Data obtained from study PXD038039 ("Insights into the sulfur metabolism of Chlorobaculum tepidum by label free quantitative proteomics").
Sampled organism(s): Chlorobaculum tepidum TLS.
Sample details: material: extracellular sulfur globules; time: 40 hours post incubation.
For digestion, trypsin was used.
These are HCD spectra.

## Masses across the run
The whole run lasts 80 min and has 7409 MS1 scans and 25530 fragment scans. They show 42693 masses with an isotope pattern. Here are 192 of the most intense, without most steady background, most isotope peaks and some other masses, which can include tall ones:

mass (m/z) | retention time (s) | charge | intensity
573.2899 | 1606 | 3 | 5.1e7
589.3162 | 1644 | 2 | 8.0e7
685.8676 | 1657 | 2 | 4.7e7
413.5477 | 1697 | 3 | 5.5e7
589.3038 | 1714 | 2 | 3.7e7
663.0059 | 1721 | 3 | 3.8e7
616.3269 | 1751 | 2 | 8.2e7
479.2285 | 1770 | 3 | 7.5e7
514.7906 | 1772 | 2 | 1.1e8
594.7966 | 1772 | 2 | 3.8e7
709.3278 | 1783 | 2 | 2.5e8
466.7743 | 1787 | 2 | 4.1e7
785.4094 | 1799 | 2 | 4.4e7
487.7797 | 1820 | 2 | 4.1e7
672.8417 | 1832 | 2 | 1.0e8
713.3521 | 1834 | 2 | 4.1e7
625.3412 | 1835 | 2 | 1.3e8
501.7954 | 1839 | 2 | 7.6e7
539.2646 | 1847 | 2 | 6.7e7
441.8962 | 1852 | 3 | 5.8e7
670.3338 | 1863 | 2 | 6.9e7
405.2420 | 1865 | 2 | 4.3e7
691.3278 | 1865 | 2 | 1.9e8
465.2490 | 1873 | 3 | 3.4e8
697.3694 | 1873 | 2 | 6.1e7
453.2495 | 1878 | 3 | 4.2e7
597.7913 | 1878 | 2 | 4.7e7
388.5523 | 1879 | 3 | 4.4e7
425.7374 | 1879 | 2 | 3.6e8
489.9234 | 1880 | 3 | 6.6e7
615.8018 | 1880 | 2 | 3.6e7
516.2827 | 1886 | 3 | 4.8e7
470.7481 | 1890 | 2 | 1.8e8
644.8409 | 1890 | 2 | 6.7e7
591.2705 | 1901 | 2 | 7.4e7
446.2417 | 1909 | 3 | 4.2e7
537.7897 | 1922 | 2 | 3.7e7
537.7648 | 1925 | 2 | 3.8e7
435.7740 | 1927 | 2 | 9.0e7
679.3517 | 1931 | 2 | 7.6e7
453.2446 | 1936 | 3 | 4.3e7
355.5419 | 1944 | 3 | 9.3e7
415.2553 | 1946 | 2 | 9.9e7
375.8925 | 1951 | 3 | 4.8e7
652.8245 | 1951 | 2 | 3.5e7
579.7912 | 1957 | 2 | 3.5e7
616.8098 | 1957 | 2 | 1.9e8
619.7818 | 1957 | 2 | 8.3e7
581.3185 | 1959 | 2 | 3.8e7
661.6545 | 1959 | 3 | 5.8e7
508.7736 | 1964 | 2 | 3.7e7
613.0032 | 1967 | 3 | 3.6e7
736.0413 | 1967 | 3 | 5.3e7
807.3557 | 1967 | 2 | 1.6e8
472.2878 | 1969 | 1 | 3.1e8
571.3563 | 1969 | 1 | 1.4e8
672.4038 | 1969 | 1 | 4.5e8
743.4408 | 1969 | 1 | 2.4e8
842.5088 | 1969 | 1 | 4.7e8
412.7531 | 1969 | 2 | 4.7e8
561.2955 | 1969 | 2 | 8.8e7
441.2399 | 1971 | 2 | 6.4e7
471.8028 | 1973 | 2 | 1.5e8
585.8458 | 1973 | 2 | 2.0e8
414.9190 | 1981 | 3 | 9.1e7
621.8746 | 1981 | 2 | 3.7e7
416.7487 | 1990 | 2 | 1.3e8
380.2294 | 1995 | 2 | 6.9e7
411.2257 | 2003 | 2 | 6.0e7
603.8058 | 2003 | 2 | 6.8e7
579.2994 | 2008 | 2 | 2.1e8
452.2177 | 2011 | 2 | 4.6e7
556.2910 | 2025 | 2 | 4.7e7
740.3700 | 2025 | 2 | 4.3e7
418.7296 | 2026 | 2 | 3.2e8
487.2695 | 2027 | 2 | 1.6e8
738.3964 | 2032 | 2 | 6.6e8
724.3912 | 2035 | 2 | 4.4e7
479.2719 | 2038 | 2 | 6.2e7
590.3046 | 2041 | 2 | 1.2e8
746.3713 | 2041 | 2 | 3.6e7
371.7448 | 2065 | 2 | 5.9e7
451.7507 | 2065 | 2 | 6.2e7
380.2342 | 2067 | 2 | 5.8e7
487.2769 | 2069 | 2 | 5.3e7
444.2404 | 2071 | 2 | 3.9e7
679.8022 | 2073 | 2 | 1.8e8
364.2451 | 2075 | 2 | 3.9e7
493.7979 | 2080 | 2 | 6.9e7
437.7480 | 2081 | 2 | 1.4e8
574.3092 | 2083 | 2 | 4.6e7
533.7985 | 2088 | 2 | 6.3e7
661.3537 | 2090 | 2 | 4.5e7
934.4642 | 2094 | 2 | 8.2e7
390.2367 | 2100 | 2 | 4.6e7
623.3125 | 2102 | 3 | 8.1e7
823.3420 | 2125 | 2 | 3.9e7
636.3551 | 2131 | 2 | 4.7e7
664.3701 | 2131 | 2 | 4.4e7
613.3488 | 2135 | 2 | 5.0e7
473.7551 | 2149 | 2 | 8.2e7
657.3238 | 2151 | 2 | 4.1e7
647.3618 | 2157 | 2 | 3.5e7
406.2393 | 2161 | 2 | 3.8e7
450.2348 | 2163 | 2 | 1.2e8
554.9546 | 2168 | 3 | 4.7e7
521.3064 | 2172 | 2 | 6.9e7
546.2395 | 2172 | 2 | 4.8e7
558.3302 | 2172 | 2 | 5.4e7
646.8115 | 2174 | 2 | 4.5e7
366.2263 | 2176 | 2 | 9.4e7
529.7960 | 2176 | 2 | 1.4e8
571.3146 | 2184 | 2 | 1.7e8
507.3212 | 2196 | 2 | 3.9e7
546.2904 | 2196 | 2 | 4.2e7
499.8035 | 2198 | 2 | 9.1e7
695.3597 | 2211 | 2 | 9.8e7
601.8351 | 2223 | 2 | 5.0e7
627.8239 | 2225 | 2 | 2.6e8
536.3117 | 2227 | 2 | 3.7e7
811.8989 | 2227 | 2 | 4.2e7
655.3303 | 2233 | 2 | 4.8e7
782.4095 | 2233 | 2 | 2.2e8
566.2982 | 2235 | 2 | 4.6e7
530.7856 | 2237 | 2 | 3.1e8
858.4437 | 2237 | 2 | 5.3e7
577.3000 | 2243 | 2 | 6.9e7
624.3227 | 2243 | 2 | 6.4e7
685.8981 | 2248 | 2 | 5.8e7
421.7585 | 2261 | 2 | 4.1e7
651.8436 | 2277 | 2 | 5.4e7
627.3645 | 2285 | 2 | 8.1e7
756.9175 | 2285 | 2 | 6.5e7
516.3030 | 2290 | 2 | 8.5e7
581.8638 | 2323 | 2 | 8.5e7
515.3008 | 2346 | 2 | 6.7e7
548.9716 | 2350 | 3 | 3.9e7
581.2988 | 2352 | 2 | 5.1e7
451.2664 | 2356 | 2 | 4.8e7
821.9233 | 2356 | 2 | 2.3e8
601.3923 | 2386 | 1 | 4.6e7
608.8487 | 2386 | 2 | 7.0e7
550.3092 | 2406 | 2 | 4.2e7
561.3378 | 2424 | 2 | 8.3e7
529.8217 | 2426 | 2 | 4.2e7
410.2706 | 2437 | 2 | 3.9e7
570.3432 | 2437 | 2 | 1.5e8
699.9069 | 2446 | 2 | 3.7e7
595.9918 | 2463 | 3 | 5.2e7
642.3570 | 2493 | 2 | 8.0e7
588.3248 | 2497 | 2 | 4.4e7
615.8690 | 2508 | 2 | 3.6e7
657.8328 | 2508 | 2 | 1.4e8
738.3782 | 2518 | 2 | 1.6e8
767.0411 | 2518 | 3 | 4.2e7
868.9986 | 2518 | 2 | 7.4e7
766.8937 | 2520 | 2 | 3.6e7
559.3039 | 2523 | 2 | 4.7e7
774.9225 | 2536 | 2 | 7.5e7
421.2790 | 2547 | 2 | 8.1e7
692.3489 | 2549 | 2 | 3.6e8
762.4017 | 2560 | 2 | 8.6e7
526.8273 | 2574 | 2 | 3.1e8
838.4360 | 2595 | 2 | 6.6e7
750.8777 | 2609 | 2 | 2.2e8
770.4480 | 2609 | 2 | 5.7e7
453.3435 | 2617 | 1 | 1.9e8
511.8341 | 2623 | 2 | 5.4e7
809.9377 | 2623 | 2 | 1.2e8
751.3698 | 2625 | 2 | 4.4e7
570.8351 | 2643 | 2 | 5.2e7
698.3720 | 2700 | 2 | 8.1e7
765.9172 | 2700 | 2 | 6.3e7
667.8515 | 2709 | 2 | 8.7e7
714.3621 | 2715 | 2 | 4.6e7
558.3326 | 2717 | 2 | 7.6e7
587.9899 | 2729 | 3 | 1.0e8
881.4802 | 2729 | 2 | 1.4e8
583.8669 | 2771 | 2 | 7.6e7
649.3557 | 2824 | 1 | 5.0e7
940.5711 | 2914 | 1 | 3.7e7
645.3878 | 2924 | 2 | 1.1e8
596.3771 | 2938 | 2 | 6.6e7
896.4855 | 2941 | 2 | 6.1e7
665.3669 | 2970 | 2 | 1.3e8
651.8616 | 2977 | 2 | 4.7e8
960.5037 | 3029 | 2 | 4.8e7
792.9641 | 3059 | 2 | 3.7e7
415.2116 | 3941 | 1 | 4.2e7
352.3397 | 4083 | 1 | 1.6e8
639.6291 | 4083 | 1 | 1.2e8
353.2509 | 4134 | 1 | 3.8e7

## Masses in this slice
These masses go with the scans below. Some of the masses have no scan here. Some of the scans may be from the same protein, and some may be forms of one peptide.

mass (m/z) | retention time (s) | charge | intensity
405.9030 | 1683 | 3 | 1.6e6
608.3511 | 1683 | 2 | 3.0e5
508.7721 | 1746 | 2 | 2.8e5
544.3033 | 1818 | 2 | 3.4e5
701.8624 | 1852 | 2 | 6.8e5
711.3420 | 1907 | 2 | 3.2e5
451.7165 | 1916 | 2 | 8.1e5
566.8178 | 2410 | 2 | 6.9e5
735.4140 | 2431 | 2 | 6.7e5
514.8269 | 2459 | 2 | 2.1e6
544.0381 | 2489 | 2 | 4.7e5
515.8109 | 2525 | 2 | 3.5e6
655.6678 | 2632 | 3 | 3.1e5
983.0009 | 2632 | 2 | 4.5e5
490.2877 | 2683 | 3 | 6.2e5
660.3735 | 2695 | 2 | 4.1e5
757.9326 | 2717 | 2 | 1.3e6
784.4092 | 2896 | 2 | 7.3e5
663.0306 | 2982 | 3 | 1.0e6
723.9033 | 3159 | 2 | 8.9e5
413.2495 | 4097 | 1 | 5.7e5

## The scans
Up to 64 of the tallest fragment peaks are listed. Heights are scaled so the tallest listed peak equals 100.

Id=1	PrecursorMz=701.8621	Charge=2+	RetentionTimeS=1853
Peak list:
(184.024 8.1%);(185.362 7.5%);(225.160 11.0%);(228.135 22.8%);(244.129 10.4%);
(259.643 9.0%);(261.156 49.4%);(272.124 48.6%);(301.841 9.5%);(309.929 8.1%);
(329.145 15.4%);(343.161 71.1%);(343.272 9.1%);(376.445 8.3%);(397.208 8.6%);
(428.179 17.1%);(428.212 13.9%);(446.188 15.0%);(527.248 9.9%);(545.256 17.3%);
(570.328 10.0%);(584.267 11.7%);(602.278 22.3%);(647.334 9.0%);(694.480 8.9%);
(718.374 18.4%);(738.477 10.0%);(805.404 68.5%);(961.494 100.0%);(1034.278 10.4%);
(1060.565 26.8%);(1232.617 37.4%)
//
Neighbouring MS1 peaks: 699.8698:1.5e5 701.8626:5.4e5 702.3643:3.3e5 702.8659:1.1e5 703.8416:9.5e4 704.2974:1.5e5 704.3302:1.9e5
Peptide: AVGDVGVSASEAVKN
Match probability: 99%
Labelled peaks: b3 228.135; y2-NH3 244.129; y2 261.156; int. VGD 272.124; int. GDVG 329.145; b4 343.161; y6 647.334; y7 718.374; y8 805.404; y10 961.494; y11 1060.565; y13 1232.617

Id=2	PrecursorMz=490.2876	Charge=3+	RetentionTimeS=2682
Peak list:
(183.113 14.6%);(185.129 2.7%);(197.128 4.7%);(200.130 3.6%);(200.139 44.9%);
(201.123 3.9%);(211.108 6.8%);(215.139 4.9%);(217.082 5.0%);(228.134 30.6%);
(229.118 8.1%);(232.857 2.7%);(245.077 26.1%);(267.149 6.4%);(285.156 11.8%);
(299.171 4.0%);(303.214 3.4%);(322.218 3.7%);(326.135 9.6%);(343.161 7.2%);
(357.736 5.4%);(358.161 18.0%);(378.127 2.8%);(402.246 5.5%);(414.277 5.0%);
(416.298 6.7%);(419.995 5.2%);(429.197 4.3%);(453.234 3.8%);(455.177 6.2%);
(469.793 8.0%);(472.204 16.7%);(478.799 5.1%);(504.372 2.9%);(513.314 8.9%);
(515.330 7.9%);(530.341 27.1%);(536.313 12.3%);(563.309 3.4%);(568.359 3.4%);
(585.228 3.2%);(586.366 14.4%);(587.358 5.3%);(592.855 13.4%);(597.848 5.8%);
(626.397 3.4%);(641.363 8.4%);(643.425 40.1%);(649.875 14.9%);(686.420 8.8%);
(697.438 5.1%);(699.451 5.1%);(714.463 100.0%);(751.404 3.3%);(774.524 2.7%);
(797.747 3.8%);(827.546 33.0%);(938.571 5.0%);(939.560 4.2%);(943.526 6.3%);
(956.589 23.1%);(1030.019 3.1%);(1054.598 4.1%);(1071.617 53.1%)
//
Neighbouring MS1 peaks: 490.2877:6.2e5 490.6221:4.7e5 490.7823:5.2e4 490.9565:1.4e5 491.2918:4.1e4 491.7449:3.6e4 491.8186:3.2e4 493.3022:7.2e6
Peptide: GLNLDEIALNLRK
Match probability: 99%
Labelled peaks: int. IA 185.129; y3-NH3 2+ 200.139; int. LD-CO 201.123; int. DE-CO 217.082; int. LN 228.134; int. LD 229.118; int. DE 245.077; b3 285.156; int. ALN 299.171; y2 303.214; y5 2+ 322.218; int. NLD 343.161; y6 2+ 357.736; int. LDE 358.161; y7 2+ 414.277; y3 416.298; int. DEIA 429.197; y8-H2O 2+ 469.793; int. NLDE 472.204; y8 2+ 478.799; y4-NH3 513.314; y4 530.341; y9 2+ 536.313; y10 2+ 592.855; y5-NH3 626.397; y11-NH3 2+ 641.363; y5 643.425; y11 2+ 649.875; y6-NH3 697.438; y6 714.463; y7 827.546; y8-H2O 938.571; y8-NH3 939.560; y8 956.589; y9-NH3 1054.598; y9 1071.617

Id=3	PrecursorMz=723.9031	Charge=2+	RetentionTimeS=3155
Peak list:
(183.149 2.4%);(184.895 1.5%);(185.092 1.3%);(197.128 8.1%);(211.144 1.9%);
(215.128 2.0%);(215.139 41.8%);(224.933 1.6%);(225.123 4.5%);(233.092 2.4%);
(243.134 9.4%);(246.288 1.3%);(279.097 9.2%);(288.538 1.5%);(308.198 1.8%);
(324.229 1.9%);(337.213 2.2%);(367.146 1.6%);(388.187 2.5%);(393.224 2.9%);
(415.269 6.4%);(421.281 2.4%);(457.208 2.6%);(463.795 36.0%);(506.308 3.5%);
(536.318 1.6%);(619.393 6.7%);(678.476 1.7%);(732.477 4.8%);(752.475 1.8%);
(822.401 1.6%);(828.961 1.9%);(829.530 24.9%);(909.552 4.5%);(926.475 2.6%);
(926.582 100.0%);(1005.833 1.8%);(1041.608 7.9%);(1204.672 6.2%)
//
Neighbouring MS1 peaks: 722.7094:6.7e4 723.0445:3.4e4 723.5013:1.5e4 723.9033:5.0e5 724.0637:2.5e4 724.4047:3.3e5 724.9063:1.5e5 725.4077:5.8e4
Peptide: EIYDPPLLLFAR
Match probability: 99%
Labelled peaks: int. PL-CO 183.149; int. PL 211.144; a2 215.139; b2-H2O 225.123; b2 243.134; int. YD 279.097; int. PPL 308.198; int. PLL 324.229; b3-H2O 388.187; y3 393.224; y7 2+ 415.269; int. PPLL 421.281; y8 2+ 463.795; y4 506.308; y5 619.393; y6 732.477; y7 829.530; y8-NH3 909.552; y8 926.582; y9 1041.608; y10 1204.672

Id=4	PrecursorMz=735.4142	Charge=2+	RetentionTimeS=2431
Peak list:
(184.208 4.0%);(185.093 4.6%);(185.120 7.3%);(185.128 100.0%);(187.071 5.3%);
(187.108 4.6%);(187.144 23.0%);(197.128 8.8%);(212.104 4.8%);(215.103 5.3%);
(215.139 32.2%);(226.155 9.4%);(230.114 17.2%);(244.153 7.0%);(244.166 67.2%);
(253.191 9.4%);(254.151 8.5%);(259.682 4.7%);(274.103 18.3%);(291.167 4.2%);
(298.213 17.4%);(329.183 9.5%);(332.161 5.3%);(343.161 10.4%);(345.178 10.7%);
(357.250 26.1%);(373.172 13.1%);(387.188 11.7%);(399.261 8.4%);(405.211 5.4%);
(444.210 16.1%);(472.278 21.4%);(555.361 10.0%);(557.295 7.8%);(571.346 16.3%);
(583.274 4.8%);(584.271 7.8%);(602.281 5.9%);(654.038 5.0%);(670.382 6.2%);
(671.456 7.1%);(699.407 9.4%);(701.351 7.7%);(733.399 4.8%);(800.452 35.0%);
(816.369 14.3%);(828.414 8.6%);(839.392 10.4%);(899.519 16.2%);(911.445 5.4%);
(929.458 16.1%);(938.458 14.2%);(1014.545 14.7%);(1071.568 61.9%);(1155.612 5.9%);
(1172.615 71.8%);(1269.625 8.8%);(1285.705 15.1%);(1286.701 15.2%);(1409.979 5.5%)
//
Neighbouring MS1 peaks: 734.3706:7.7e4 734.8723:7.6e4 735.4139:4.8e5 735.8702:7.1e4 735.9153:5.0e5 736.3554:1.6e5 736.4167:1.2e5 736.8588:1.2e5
Peptide: AIITGDVTQVDLPK
Match probability: 99%
Labelled peaks: b2 185.128; int. DV-CO 187.108; int. IT-CO 187.144; int. IT-H2O 197.128; int. TQ-H2O 212.104; int. DV 215.103; int. IT 215.139; y2-H2O 226.155; int. TQ 230.114; y2 244.166; int. TGD 274.103; b3 298.213; int. VTQ 329.183; int. QVD 343.161; y3 357.250; int. TGDV 373.172; int. ITGD 387.188; b4 399.261; int. DVTQ 444.210; y4 472.278; y5 571.346; b7 670.382; y6 699.407; y7 800.452; y8 899.519; y9 1014.545; y10 1071.568; y11 1172.615; y12 1285.705; y12 isotope 1286.701

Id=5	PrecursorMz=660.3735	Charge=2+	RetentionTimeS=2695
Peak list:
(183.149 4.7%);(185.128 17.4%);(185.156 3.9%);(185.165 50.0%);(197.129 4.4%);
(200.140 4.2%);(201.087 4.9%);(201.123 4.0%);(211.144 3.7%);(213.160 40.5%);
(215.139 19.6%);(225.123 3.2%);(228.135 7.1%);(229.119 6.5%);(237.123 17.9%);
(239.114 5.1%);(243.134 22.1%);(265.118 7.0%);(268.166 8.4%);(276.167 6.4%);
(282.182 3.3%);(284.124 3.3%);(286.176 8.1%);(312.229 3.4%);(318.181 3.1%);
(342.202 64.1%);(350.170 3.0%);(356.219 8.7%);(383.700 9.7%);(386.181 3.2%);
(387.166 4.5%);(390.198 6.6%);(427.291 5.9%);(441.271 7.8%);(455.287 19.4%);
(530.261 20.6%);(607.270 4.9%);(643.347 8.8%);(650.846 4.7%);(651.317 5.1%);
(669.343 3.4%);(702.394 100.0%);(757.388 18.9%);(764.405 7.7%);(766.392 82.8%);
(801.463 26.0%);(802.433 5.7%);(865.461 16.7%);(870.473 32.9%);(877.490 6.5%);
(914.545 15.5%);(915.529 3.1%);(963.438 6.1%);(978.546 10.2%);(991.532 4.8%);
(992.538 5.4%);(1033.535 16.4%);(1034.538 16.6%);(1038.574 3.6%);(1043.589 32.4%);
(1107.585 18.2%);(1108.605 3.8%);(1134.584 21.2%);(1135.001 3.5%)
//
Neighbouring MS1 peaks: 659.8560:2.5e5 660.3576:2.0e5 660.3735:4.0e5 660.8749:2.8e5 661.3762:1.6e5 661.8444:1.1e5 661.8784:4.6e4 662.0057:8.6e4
Peptide: VIEIVPLAYM(+15.99)R
Match probability: 99%
Labelled peaks: a2 185.165; b2 213.160; int. PLA 282.182; b3 342.202; int. IEI 356.219; y6 2+ 383.700; a4 427.291; b4 455.287; y5 669.343; y6-CH4SO 702.394; y6 766.392; y7-CH4SO 801.463; y7 865.461; y8-CH4SO 914.545; y8 978.546; y9-CH4SO 1043.589; y9 1107.585

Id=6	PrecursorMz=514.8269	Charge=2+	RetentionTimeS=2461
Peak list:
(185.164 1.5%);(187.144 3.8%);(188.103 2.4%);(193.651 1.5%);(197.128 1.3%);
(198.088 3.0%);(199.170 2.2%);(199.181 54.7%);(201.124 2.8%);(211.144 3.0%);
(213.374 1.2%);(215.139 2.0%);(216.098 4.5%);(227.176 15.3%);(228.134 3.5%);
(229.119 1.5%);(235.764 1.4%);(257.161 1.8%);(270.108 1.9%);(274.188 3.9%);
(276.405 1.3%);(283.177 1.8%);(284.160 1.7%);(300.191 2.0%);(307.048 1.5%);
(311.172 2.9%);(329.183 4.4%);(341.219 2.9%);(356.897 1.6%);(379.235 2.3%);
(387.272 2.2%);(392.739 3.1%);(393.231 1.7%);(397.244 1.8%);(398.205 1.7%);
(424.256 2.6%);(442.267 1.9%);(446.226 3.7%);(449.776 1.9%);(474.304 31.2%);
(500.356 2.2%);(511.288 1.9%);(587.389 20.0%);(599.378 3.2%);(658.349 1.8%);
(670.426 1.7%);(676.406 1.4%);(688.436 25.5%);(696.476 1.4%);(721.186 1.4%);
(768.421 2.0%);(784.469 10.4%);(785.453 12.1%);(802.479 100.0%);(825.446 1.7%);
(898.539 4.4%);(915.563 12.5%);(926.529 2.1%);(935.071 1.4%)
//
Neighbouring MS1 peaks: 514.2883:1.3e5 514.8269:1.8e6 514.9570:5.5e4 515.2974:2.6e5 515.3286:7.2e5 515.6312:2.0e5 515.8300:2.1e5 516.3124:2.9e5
Peptide: LLNTISIVR
Match probability: 99%
Labelled peaks: int. TI-CO 187.144; int. NT-CO 188.103; int. TI-H2O 197.128; int. NT-H2O 198.088; a2 199.181; int. IS 201.124; int. TI 215.139; int. NT 216.098; b2 227.176; int. LN 228.134; y2-NH3 257.161; y2 274.188; int. SIV 300.191; int. LNT-H2O 311.172; int. LNT 329.183; b3 341.219; y3 387.272; y7-H2O 2+ 392.739; y7-NH3 2+ 393.231; b4-H2O 424.256; b4 442.267; y8-NH3 2+ 449.776; y4 474.304; y5 587.389; y6-H2O 670.426; y6 688.436; y7-H2O 784.469; y7-NH3 785.453; y7 802.479; y8-NH3 898.539; y8 915.563

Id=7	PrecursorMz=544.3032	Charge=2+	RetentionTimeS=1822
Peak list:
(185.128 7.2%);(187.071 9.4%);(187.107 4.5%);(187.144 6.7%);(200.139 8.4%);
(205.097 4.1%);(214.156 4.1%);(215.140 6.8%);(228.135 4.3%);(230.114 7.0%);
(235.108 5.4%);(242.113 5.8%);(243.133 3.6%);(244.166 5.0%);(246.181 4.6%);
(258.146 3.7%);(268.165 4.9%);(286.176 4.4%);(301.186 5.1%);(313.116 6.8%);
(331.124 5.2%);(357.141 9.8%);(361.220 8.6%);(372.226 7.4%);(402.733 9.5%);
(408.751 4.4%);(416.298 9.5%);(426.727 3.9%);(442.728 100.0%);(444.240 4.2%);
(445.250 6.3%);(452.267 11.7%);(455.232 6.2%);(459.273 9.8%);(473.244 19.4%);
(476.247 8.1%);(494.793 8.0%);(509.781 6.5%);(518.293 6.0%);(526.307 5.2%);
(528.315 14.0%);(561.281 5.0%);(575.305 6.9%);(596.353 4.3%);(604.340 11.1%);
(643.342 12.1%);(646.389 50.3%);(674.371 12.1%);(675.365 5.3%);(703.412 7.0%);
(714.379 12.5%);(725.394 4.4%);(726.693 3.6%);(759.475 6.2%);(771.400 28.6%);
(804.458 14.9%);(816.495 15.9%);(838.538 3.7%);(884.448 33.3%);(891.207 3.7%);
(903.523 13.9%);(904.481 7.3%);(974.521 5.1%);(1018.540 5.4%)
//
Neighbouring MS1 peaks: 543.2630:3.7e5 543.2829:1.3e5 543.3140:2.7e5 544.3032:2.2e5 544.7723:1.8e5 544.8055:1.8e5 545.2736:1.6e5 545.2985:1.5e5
Peptide: LATQVAEEVK
Match probability: 90%
Labelled peaks: b2 185.128; y2 246.181; b3-H2O 268.165; b3 286.176; y5 575.305; y6 674.371; y9 974.521

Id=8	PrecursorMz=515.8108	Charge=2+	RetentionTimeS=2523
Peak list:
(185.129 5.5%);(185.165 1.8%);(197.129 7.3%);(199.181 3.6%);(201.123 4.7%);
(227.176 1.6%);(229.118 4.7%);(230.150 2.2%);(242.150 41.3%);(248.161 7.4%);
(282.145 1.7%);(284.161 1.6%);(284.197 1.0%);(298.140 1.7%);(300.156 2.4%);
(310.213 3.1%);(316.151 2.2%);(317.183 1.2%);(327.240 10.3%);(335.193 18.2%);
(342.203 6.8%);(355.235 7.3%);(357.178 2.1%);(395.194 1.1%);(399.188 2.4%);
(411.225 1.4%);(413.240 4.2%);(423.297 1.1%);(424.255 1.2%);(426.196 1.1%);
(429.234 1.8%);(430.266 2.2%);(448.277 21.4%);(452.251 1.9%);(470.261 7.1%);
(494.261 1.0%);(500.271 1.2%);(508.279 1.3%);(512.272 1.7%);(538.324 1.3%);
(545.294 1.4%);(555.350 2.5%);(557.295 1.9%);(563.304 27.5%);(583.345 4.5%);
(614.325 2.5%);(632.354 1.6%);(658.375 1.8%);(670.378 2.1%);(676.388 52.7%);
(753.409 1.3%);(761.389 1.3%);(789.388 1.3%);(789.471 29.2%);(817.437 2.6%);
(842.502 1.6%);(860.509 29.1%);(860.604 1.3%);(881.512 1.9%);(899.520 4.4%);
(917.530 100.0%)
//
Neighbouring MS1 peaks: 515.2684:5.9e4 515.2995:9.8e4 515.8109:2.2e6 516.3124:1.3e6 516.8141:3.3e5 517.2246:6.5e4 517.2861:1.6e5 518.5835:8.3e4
Peptide: IGALLDLSTK
Match probability: 99%
Labelled peaks: int. AL 185.129; int. LL-CO 199.181; int. LS 201.123; int. LL 227.176; int. LD 229.118; y2-H2O 230.150; b3 242.150; y2 248.161; int. DLS-H2O 298.140; int. DLS 316.151; y3-H2O 317.183; a4 327.240; y3 335.193; int. LLD 342.203; b4 355.235; int. ALLD 413.240; int. LDLS 429.234; y4-H2O 430.266; y4 448.277; y5-H2O 545.294; a6 555.350; y5 563.304; b6 583.345; y6-H2O 658.375; y6 676.388; y7 789.471; y8-H2O 842.502; y8 860.509; y9-H2O 899.520; y9 917.530

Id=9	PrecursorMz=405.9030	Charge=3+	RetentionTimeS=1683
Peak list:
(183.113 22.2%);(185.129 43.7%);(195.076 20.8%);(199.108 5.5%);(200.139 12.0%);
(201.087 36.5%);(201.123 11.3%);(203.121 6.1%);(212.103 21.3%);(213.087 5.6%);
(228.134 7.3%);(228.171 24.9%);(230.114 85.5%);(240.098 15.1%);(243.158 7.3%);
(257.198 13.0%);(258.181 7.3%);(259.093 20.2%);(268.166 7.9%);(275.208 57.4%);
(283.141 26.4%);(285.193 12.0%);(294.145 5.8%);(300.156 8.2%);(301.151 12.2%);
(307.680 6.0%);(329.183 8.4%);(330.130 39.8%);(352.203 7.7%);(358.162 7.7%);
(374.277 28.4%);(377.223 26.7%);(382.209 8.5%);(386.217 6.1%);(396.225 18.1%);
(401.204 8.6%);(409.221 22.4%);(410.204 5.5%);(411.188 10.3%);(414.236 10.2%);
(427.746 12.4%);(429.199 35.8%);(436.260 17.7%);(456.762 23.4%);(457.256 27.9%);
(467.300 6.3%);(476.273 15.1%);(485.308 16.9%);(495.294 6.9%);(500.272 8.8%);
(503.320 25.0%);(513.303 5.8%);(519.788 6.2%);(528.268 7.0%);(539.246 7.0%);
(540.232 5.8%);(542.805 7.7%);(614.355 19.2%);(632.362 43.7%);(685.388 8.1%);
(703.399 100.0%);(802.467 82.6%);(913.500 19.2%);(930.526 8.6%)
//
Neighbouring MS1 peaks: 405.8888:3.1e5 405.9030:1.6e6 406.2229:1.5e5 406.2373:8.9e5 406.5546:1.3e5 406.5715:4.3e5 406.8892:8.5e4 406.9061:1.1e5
Compared with scan 7, the neutral mass is about 128.10 Da heavier. The peaks in common include that scan's b2. Moved by the same mass: that scan's y2 to 374.277 (y3 here), y5 to 703.399 (y6 here), y6 to 802.467 (y7 here).
Peptide: LATQVAEEVKK
Match probability: 99%
Labelled peaks: b2 185.129; int. QV-CO 200.139; int. AE 201.087; int. TQ-H2O 212.103; int. QV 228.134; int. VK 228.171; int. TQ 230.114; y4-H2O 2+ 243.158; y2-H2O 257.198; a3 258.181; int. EE 259.093; b3-H2O 268.166; y2 275.208; int. ATQ-H2O 283.141; int. VAE 300.156; int. ATQ 301.151; y5-H2O 2+ 307.680; int. TQV 329.183; int. AEE 330.130; y6 2+ 352.203; int. EEV 358.162; y3 374.277; b4-H2O 396.225; b4 414.236; int. VAEE 429.199; y8-H2O 2+ 456.762; y8-NH3 2+ 457.256; y4-H2O 485.308; b5-H2O 495.294; y4 503.320; b5 513.303; y10-H2O 2+ 542.805; y5-H2O 614.355; y5 632.362; y6-H2O 685.388; y6 703.399; y7 802.467; y8-NH3 913.500; y8 930.526

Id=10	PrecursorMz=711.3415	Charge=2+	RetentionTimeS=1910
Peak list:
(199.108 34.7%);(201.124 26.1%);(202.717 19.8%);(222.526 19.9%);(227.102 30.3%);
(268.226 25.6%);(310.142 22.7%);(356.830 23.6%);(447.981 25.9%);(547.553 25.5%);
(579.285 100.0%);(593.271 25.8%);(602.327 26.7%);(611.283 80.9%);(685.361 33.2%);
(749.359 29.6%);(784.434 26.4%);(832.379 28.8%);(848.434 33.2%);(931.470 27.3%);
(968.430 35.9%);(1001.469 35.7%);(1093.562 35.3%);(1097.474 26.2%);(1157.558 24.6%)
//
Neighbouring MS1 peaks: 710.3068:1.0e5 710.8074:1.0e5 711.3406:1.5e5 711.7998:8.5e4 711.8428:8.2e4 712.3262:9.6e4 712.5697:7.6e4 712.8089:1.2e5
Peptide: VTPEM(+15.99)VM(+15.99)AQVER
Match probability: 90%
Labelled peaks: b2 201.124; y10-CH4SO 2+ 579.285; y5 602.327; y10 2+ 611.283; y6-CH4SO 685.361; y6 749.359; y7-CH4SO 784.434; y7 848.434; y8-CH4SO 931.470; y10-CH4SO 1157.558

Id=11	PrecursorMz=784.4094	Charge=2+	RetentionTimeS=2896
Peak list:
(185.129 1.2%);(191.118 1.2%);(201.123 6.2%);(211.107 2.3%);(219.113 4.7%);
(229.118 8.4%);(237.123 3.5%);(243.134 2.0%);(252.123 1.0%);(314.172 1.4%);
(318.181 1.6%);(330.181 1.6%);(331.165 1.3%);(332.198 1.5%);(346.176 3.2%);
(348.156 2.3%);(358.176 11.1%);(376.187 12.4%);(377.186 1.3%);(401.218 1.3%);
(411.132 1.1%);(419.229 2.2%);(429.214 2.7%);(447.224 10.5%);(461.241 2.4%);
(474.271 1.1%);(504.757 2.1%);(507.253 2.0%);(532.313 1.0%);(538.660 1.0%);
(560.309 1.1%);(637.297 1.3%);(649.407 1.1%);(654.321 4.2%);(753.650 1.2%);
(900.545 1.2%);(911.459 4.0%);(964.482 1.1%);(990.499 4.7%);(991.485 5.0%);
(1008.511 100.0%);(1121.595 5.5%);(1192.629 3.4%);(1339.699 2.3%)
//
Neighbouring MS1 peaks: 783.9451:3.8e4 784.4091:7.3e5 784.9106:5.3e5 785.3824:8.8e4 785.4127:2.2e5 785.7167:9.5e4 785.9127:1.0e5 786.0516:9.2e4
Peptide: EVFAIPGSIFSGTSR
Match probability: 99%
Labelled peaks: int. AI 185.129; int. FA-CO 191.118; a2 201.123; b2-H2O 211.107; int. FA 219.113; b2 229.118; int. VFA 318.181; int. FAI 332.198; y3-NH3 346.176; b3-H2O 358.176; b3 376.187; a4 419.229; b4-H2O 429.214; b4 447.224; y10 2+ 504.757; y5 507.253; a5 532.313; b5 560.309; y6-NH3 637.297; y6 654.321; y9 911.459; y10-H2O 990.499; y10-NH3 991.485; y10 1008.511; y11 1121.595; y12 1192.629; y13 1339.699

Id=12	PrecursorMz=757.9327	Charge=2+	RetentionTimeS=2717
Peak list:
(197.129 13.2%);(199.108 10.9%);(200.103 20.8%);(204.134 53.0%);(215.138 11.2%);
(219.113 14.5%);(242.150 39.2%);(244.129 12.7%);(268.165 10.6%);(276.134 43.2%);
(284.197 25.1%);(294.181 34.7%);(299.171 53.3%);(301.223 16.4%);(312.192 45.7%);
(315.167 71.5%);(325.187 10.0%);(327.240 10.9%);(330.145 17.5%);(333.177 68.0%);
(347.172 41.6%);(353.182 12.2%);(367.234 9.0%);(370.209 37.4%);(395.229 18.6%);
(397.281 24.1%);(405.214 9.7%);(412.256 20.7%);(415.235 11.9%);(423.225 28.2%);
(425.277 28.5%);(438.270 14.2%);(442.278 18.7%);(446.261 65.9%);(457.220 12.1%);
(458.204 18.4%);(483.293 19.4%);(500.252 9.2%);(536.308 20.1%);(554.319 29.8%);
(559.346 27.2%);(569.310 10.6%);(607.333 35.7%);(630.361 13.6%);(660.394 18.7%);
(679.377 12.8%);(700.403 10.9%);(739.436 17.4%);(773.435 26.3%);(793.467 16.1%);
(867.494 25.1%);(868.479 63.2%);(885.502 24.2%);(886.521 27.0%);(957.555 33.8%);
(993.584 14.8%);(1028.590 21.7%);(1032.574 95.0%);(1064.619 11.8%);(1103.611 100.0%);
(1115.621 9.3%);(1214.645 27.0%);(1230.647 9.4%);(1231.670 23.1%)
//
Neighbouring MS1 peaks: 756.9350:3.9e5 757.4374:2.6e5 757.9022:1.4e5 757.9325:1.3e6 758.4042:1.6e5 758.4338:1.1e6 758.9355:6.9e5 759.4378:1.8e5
Peptide: LGIQAFQPTLIEGK
Match probability: 99%
Labelled peaks: int. TL-H2O 197.129; int. PT 199.108; int. QA 200.103; y2 204.134; int. TL 215.138; int. AF 219.113; int. IQ 242.150; int. FQ 276.134; b3 284.197; int. PTL-H2O 294.181; int. GIQ 299.171; int. PTL 312.192; y3-H2O 315.167; y3 333.177; int. QAF 347.172; int. GIQA 370.209; b4-NH3 395.229; b4 412.256; int. PTLI 425.277; y4 446.261; b5 483.293; int. PTLIE 554.319; y5 559.346; y11-H2O 2+ 607.333; b6 630.361; y6 660.394; y7-H2O 739.436; y8-H2O 867.494; y8-NH3 868.479; y8 885.502; y9 1032.574; y10 1103.611; y11-NH3 1214.645; y11 1231.670

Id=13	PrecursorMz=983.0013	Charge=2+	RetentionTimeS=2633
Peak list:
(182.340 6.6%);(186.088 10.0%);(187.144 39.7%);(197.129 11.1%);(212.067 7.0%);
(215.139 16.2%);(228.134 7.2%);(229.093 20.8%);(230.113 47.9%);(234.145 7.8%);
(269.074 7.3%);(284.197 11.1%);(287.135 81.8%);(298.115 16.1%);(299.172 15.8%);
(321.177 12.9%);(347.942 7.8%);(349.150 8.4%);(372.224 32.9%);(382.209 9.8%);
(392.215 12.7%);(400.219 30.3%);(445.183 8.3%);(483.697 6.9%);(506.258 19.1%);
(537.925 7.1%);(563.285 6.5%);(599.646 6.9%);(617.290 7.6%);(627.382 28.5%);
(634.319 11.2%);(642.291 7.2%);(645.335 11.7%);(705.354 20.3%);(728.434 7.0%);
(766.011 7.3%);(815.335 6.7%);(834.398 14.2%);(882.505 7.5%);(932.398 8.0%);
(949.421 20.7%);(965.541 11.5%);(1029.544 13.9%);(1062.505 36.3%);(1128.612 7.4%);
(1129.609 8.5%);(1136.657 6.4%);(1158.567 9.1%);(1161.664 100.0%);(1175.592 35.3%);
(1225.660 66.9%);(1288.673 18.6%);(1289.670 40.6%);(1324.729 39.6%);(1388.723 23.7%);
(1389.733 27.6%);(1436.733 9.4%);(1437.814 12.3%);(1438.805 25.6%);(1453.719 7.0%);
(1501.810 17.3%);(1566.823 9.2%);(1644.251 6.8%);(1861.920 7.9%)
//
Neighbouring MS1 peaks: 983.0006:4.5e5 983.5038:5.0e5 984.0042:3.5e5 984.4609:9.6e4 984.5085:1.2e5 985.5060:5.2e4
Peptide: TLNNSFIILDEAQNASSK
Match probability: 99%
Labelled peaks: a2 187.144; b2-H2O 197.129; b2 215.139; y2 234.145; y3 321.177; int. NSF 349.150; y4 392.215; y5 506.258; y6-NH3 617.290; y6 634.319; y7 705.354; y8 834.398; y9-NH3 932.398; y9 949.421; y10 1062.505; y11-NH3 1158.567; y11 1175.592; y12 1288.673
Probable second peptide in the scan: TQGIIYPVM(+15.99)M(+15.99)ATPELIR [z=2] - b2 230.113; b3 287.135; b4 400.219; y5 627.382; y6 728.434

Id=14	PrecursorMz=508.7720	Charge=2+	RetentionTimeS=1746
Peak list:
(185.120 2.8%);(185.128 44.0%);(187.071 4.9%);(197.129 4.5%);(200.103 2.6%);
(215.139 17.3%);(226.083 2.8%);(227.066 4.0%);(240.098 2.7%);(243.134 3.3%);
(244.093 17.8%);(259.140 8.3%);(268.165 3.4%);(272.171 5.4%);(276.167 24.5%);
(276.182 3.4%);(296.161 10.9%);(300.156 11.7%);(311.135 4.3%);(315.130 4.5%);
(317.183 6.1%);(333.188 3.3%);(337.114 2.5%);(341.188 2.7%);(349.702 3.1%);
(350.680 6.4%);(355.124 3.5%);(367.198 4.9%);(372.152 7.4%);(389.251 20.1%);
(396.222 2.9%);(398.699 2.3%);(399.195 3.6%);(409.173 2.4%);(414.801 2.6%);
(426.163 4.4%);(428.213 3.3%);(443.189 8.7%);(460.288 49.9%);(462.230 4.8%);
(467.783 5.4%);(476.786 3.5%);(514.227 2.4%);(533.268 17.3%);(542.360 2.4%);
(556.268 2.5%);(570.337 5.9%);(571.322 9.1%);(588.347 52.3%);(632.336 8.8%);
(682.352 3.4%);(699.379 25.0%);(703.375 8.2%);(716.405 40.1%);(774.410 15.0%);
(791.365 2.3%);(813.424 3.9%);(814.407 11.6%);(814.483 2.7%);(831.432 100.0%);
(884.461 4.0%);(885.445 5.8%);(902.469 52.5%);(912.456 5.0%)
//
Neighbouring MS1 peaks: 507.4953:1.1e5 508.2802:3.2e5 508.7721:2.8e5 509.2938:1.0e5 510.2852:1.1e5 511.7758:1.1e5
Peptide: EIAAVAESAR
Match probability: 90%
Labelled peaks: a2 215.139; b2 243.134; b3-H2O 296.161; y3 333.188; b4-H2O 367.198; y4 462.230; y5 533.268; y6 632.336; y7 703.375; y8 774.410

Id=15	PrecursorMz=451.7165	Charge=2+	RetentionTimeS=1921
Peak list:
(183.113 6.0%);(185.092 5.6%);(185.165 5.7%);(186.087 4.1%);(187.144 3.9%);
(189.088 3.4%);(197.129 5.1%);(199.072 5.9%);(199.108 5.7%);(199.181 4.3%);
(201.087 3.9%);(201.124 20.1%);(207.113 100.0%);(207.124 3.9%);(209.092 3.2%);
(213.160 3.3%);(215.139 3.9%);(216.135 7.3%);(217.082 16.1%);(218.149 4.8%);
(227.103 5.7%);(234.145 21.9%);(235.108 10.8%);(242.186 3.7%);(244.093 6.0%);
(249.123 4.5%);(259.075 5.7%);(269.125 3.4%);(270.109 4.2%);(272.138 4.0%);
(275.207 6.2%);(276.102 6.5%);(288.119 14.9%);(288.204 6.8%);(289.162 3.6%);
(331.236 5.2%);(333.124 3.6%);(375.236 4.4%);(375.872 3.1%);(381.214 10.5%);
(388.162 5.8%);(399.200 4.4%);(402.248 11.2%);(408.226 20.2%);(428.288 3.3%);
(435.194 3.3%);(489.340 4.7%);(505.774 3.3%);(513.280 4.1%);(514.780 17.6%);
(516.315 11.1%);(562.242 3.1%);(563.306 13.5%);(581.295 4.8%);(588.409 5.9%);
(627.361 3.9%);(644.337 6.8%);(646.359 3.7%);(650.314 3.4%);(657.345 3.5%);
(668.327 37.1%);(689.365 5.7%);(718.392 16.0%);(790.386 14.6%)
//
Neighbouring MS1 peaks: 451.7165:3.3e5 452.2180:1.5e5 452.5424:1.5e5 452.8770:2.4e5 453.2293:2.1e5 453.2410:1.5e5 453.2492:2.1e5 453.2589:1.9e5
Peptide: SFSEAFSK
Match probability: 45%
Other contenders: something else (55%)
Labelled peaks: a2 207.113; y2-H2O 216.135; y2 234.145; b2 235.108; int. SEA-H2O 270.109; int. SEA 288.119; y3 381.214; y5 581.295; y6-H2O 650.314; y6 668.327

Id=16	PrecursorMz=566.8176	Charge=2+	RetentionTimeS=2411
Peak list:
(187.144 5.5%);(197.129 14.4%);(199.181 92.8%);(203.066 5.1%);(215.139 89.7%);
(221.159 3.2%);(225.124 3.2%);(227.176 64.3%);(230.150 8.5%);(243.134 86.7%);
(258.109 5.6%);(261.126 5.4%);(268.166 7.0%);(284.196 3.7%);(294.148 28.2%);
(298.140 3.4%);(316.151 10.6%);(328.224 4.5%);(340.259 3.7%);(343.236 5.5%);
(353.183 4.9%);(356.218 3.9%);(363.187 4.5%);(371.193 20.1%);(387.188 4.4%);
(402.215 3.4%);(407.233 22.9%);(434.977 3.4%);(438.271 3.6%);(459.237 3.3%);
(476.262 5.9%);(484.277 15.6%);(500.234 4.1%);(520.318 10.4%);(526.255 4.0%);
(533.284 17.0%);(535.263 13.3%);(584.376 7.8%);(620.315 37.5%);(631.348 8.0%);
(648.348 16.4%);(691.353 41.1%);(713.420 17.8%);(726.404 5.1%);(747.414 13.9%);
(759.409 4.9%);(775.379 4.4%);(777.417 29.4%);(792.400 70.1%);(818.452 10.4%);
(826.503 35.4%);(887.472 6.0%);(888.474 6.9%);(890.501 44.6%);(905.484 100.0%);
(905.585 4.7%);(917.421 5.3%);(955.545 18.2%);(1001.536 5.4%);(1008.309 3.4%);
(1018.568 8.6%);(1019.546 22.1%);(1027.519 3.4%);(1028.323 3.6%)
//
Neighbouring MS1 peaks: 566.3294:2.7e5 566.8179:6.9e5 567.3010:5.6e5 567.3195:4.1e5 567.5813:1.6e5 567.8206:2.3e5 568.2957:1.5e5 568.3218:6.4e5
Peptide: IEIEQIIM(+15.99)K
Match probability: 99%
Labelled peaks: a2 215.139; b2-H2O 225.124; y2-CH4SO 230.150; b2 243.134; y2 294.148; a3 328.224; y3-CH4SO 343.236; int. IEQ-H2O 353.183; b3 356.218; int. IEQ 371.193; y3 407.233; int. IEQI 484.277; int. EIEQ 500.234; y4 520.318; y5-CH4SO 584.376; y5-NH3 631.348; y6-CH4SO 713.420; b6 726.404; y6-H2O 759.409; y6 777.417; y7-CH4SO 826.503; y7 890.501; y8-CH4SO 955.545; y8-H2O 1001.536; y8 1019.546

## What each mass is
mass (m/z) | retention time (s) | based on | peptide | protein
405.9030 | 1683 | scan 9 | LATQVAEEVKK | ATPase, ParA family (Q8KBD6)
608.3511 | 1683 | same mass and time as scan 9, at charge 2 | LATQVAEEVKK | ATPase, ParA family (Q8KBD6)
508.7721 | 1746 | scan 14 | EIAAVAESAR | Phospholipase C/D domain-containing protein (Q8KEW1)
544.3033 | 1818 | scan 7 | LATQVAEEVK | ATPase, ParA family (Q8KBD6)
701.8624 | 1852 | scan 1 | AVGDVGVSASEAVKN | csmC
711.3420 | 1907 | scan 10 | VTPEM(+15.99)VM(+15.99)AQVER | Phospholipase C/D domain-containing protein (Q8KEW1)
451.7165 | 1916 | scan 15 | SFSEAFSK (only a guess) | Polymerase/histidinol phosphatase N-terminal domain-containing protein (Q8KFJ8), if the peptide is right
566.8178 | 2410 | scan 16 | IEIEQIIM(+15.99)K | Polymerase/histidinol phosphatase N-terminal domain-containing protein (Q8KFJ8)
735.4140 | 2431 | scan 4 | AIITGDVTQVDLPK | PhoH-like protein (Q8KCZ8)
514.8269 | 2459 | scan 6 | LLNTISIVR | ATPase, ParA family (Q8KBD6)
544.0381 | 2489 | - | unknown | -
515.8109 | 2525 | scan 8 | IGALLDLSTK | rpoC
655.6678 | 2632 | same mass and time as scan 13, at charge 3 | TLNNSFIILDEAQNASSK | PhoH-like protein (Q8KCZ8)
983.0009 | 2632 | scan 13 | TLNNSFIILDEAQNASSK | PhoH-like protein (Q8KCZ8)
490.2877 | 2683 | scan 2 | GLNLDEIALNLRK | rpoC
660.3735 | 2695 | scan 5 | VIEIVPLAYM(+15.99)R | PhoH-like protein (Q8KCZ8)
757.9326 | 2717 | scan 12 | LGIQAFQPTLIEGK | rpoC
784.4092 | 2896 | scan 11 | EVFAIPGSIFSGTSR | dprA
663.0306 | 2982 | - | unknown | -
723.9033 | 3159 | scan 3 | EIYDPPLLLFAR | dprA
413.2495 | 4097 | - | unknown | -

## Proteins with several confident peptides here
- Scans 2, 8 and 12: 3 peptides of DNA-directed RNA polymerase subunit beta' (rpoC, Q8KG14). These scans cover residues 121-130, 202-214 and 471-484 of its 1490 residues.
- Scans 3 and 11: 2 peptides of DprA/SMF protein, putative DNA processing factor (dprA, Q8KFR7). These scans cover residues 126-137 and 283-297 of its 399 residues.
- Scans 4, 5 and 13: 3 peptides of PhoH-like protein (CT1259, Q8KCZ8). These scans cover residues 212-222, 225-242 and 257-270 of its 329 residues.
- Scans 6, 7 and 9: 3 peptides of ATPase, ParA family (CT1852, Q8KBD6). These scans cover residues 162-170 and 193-203 of its 265 residues.
- Scans 10 and 14: 2 peptides of Phospholipase C/D domain-containing protein (CT0571, Q8KEW1). These scans cover residues 94-105 and 204-213 of its 265 residues.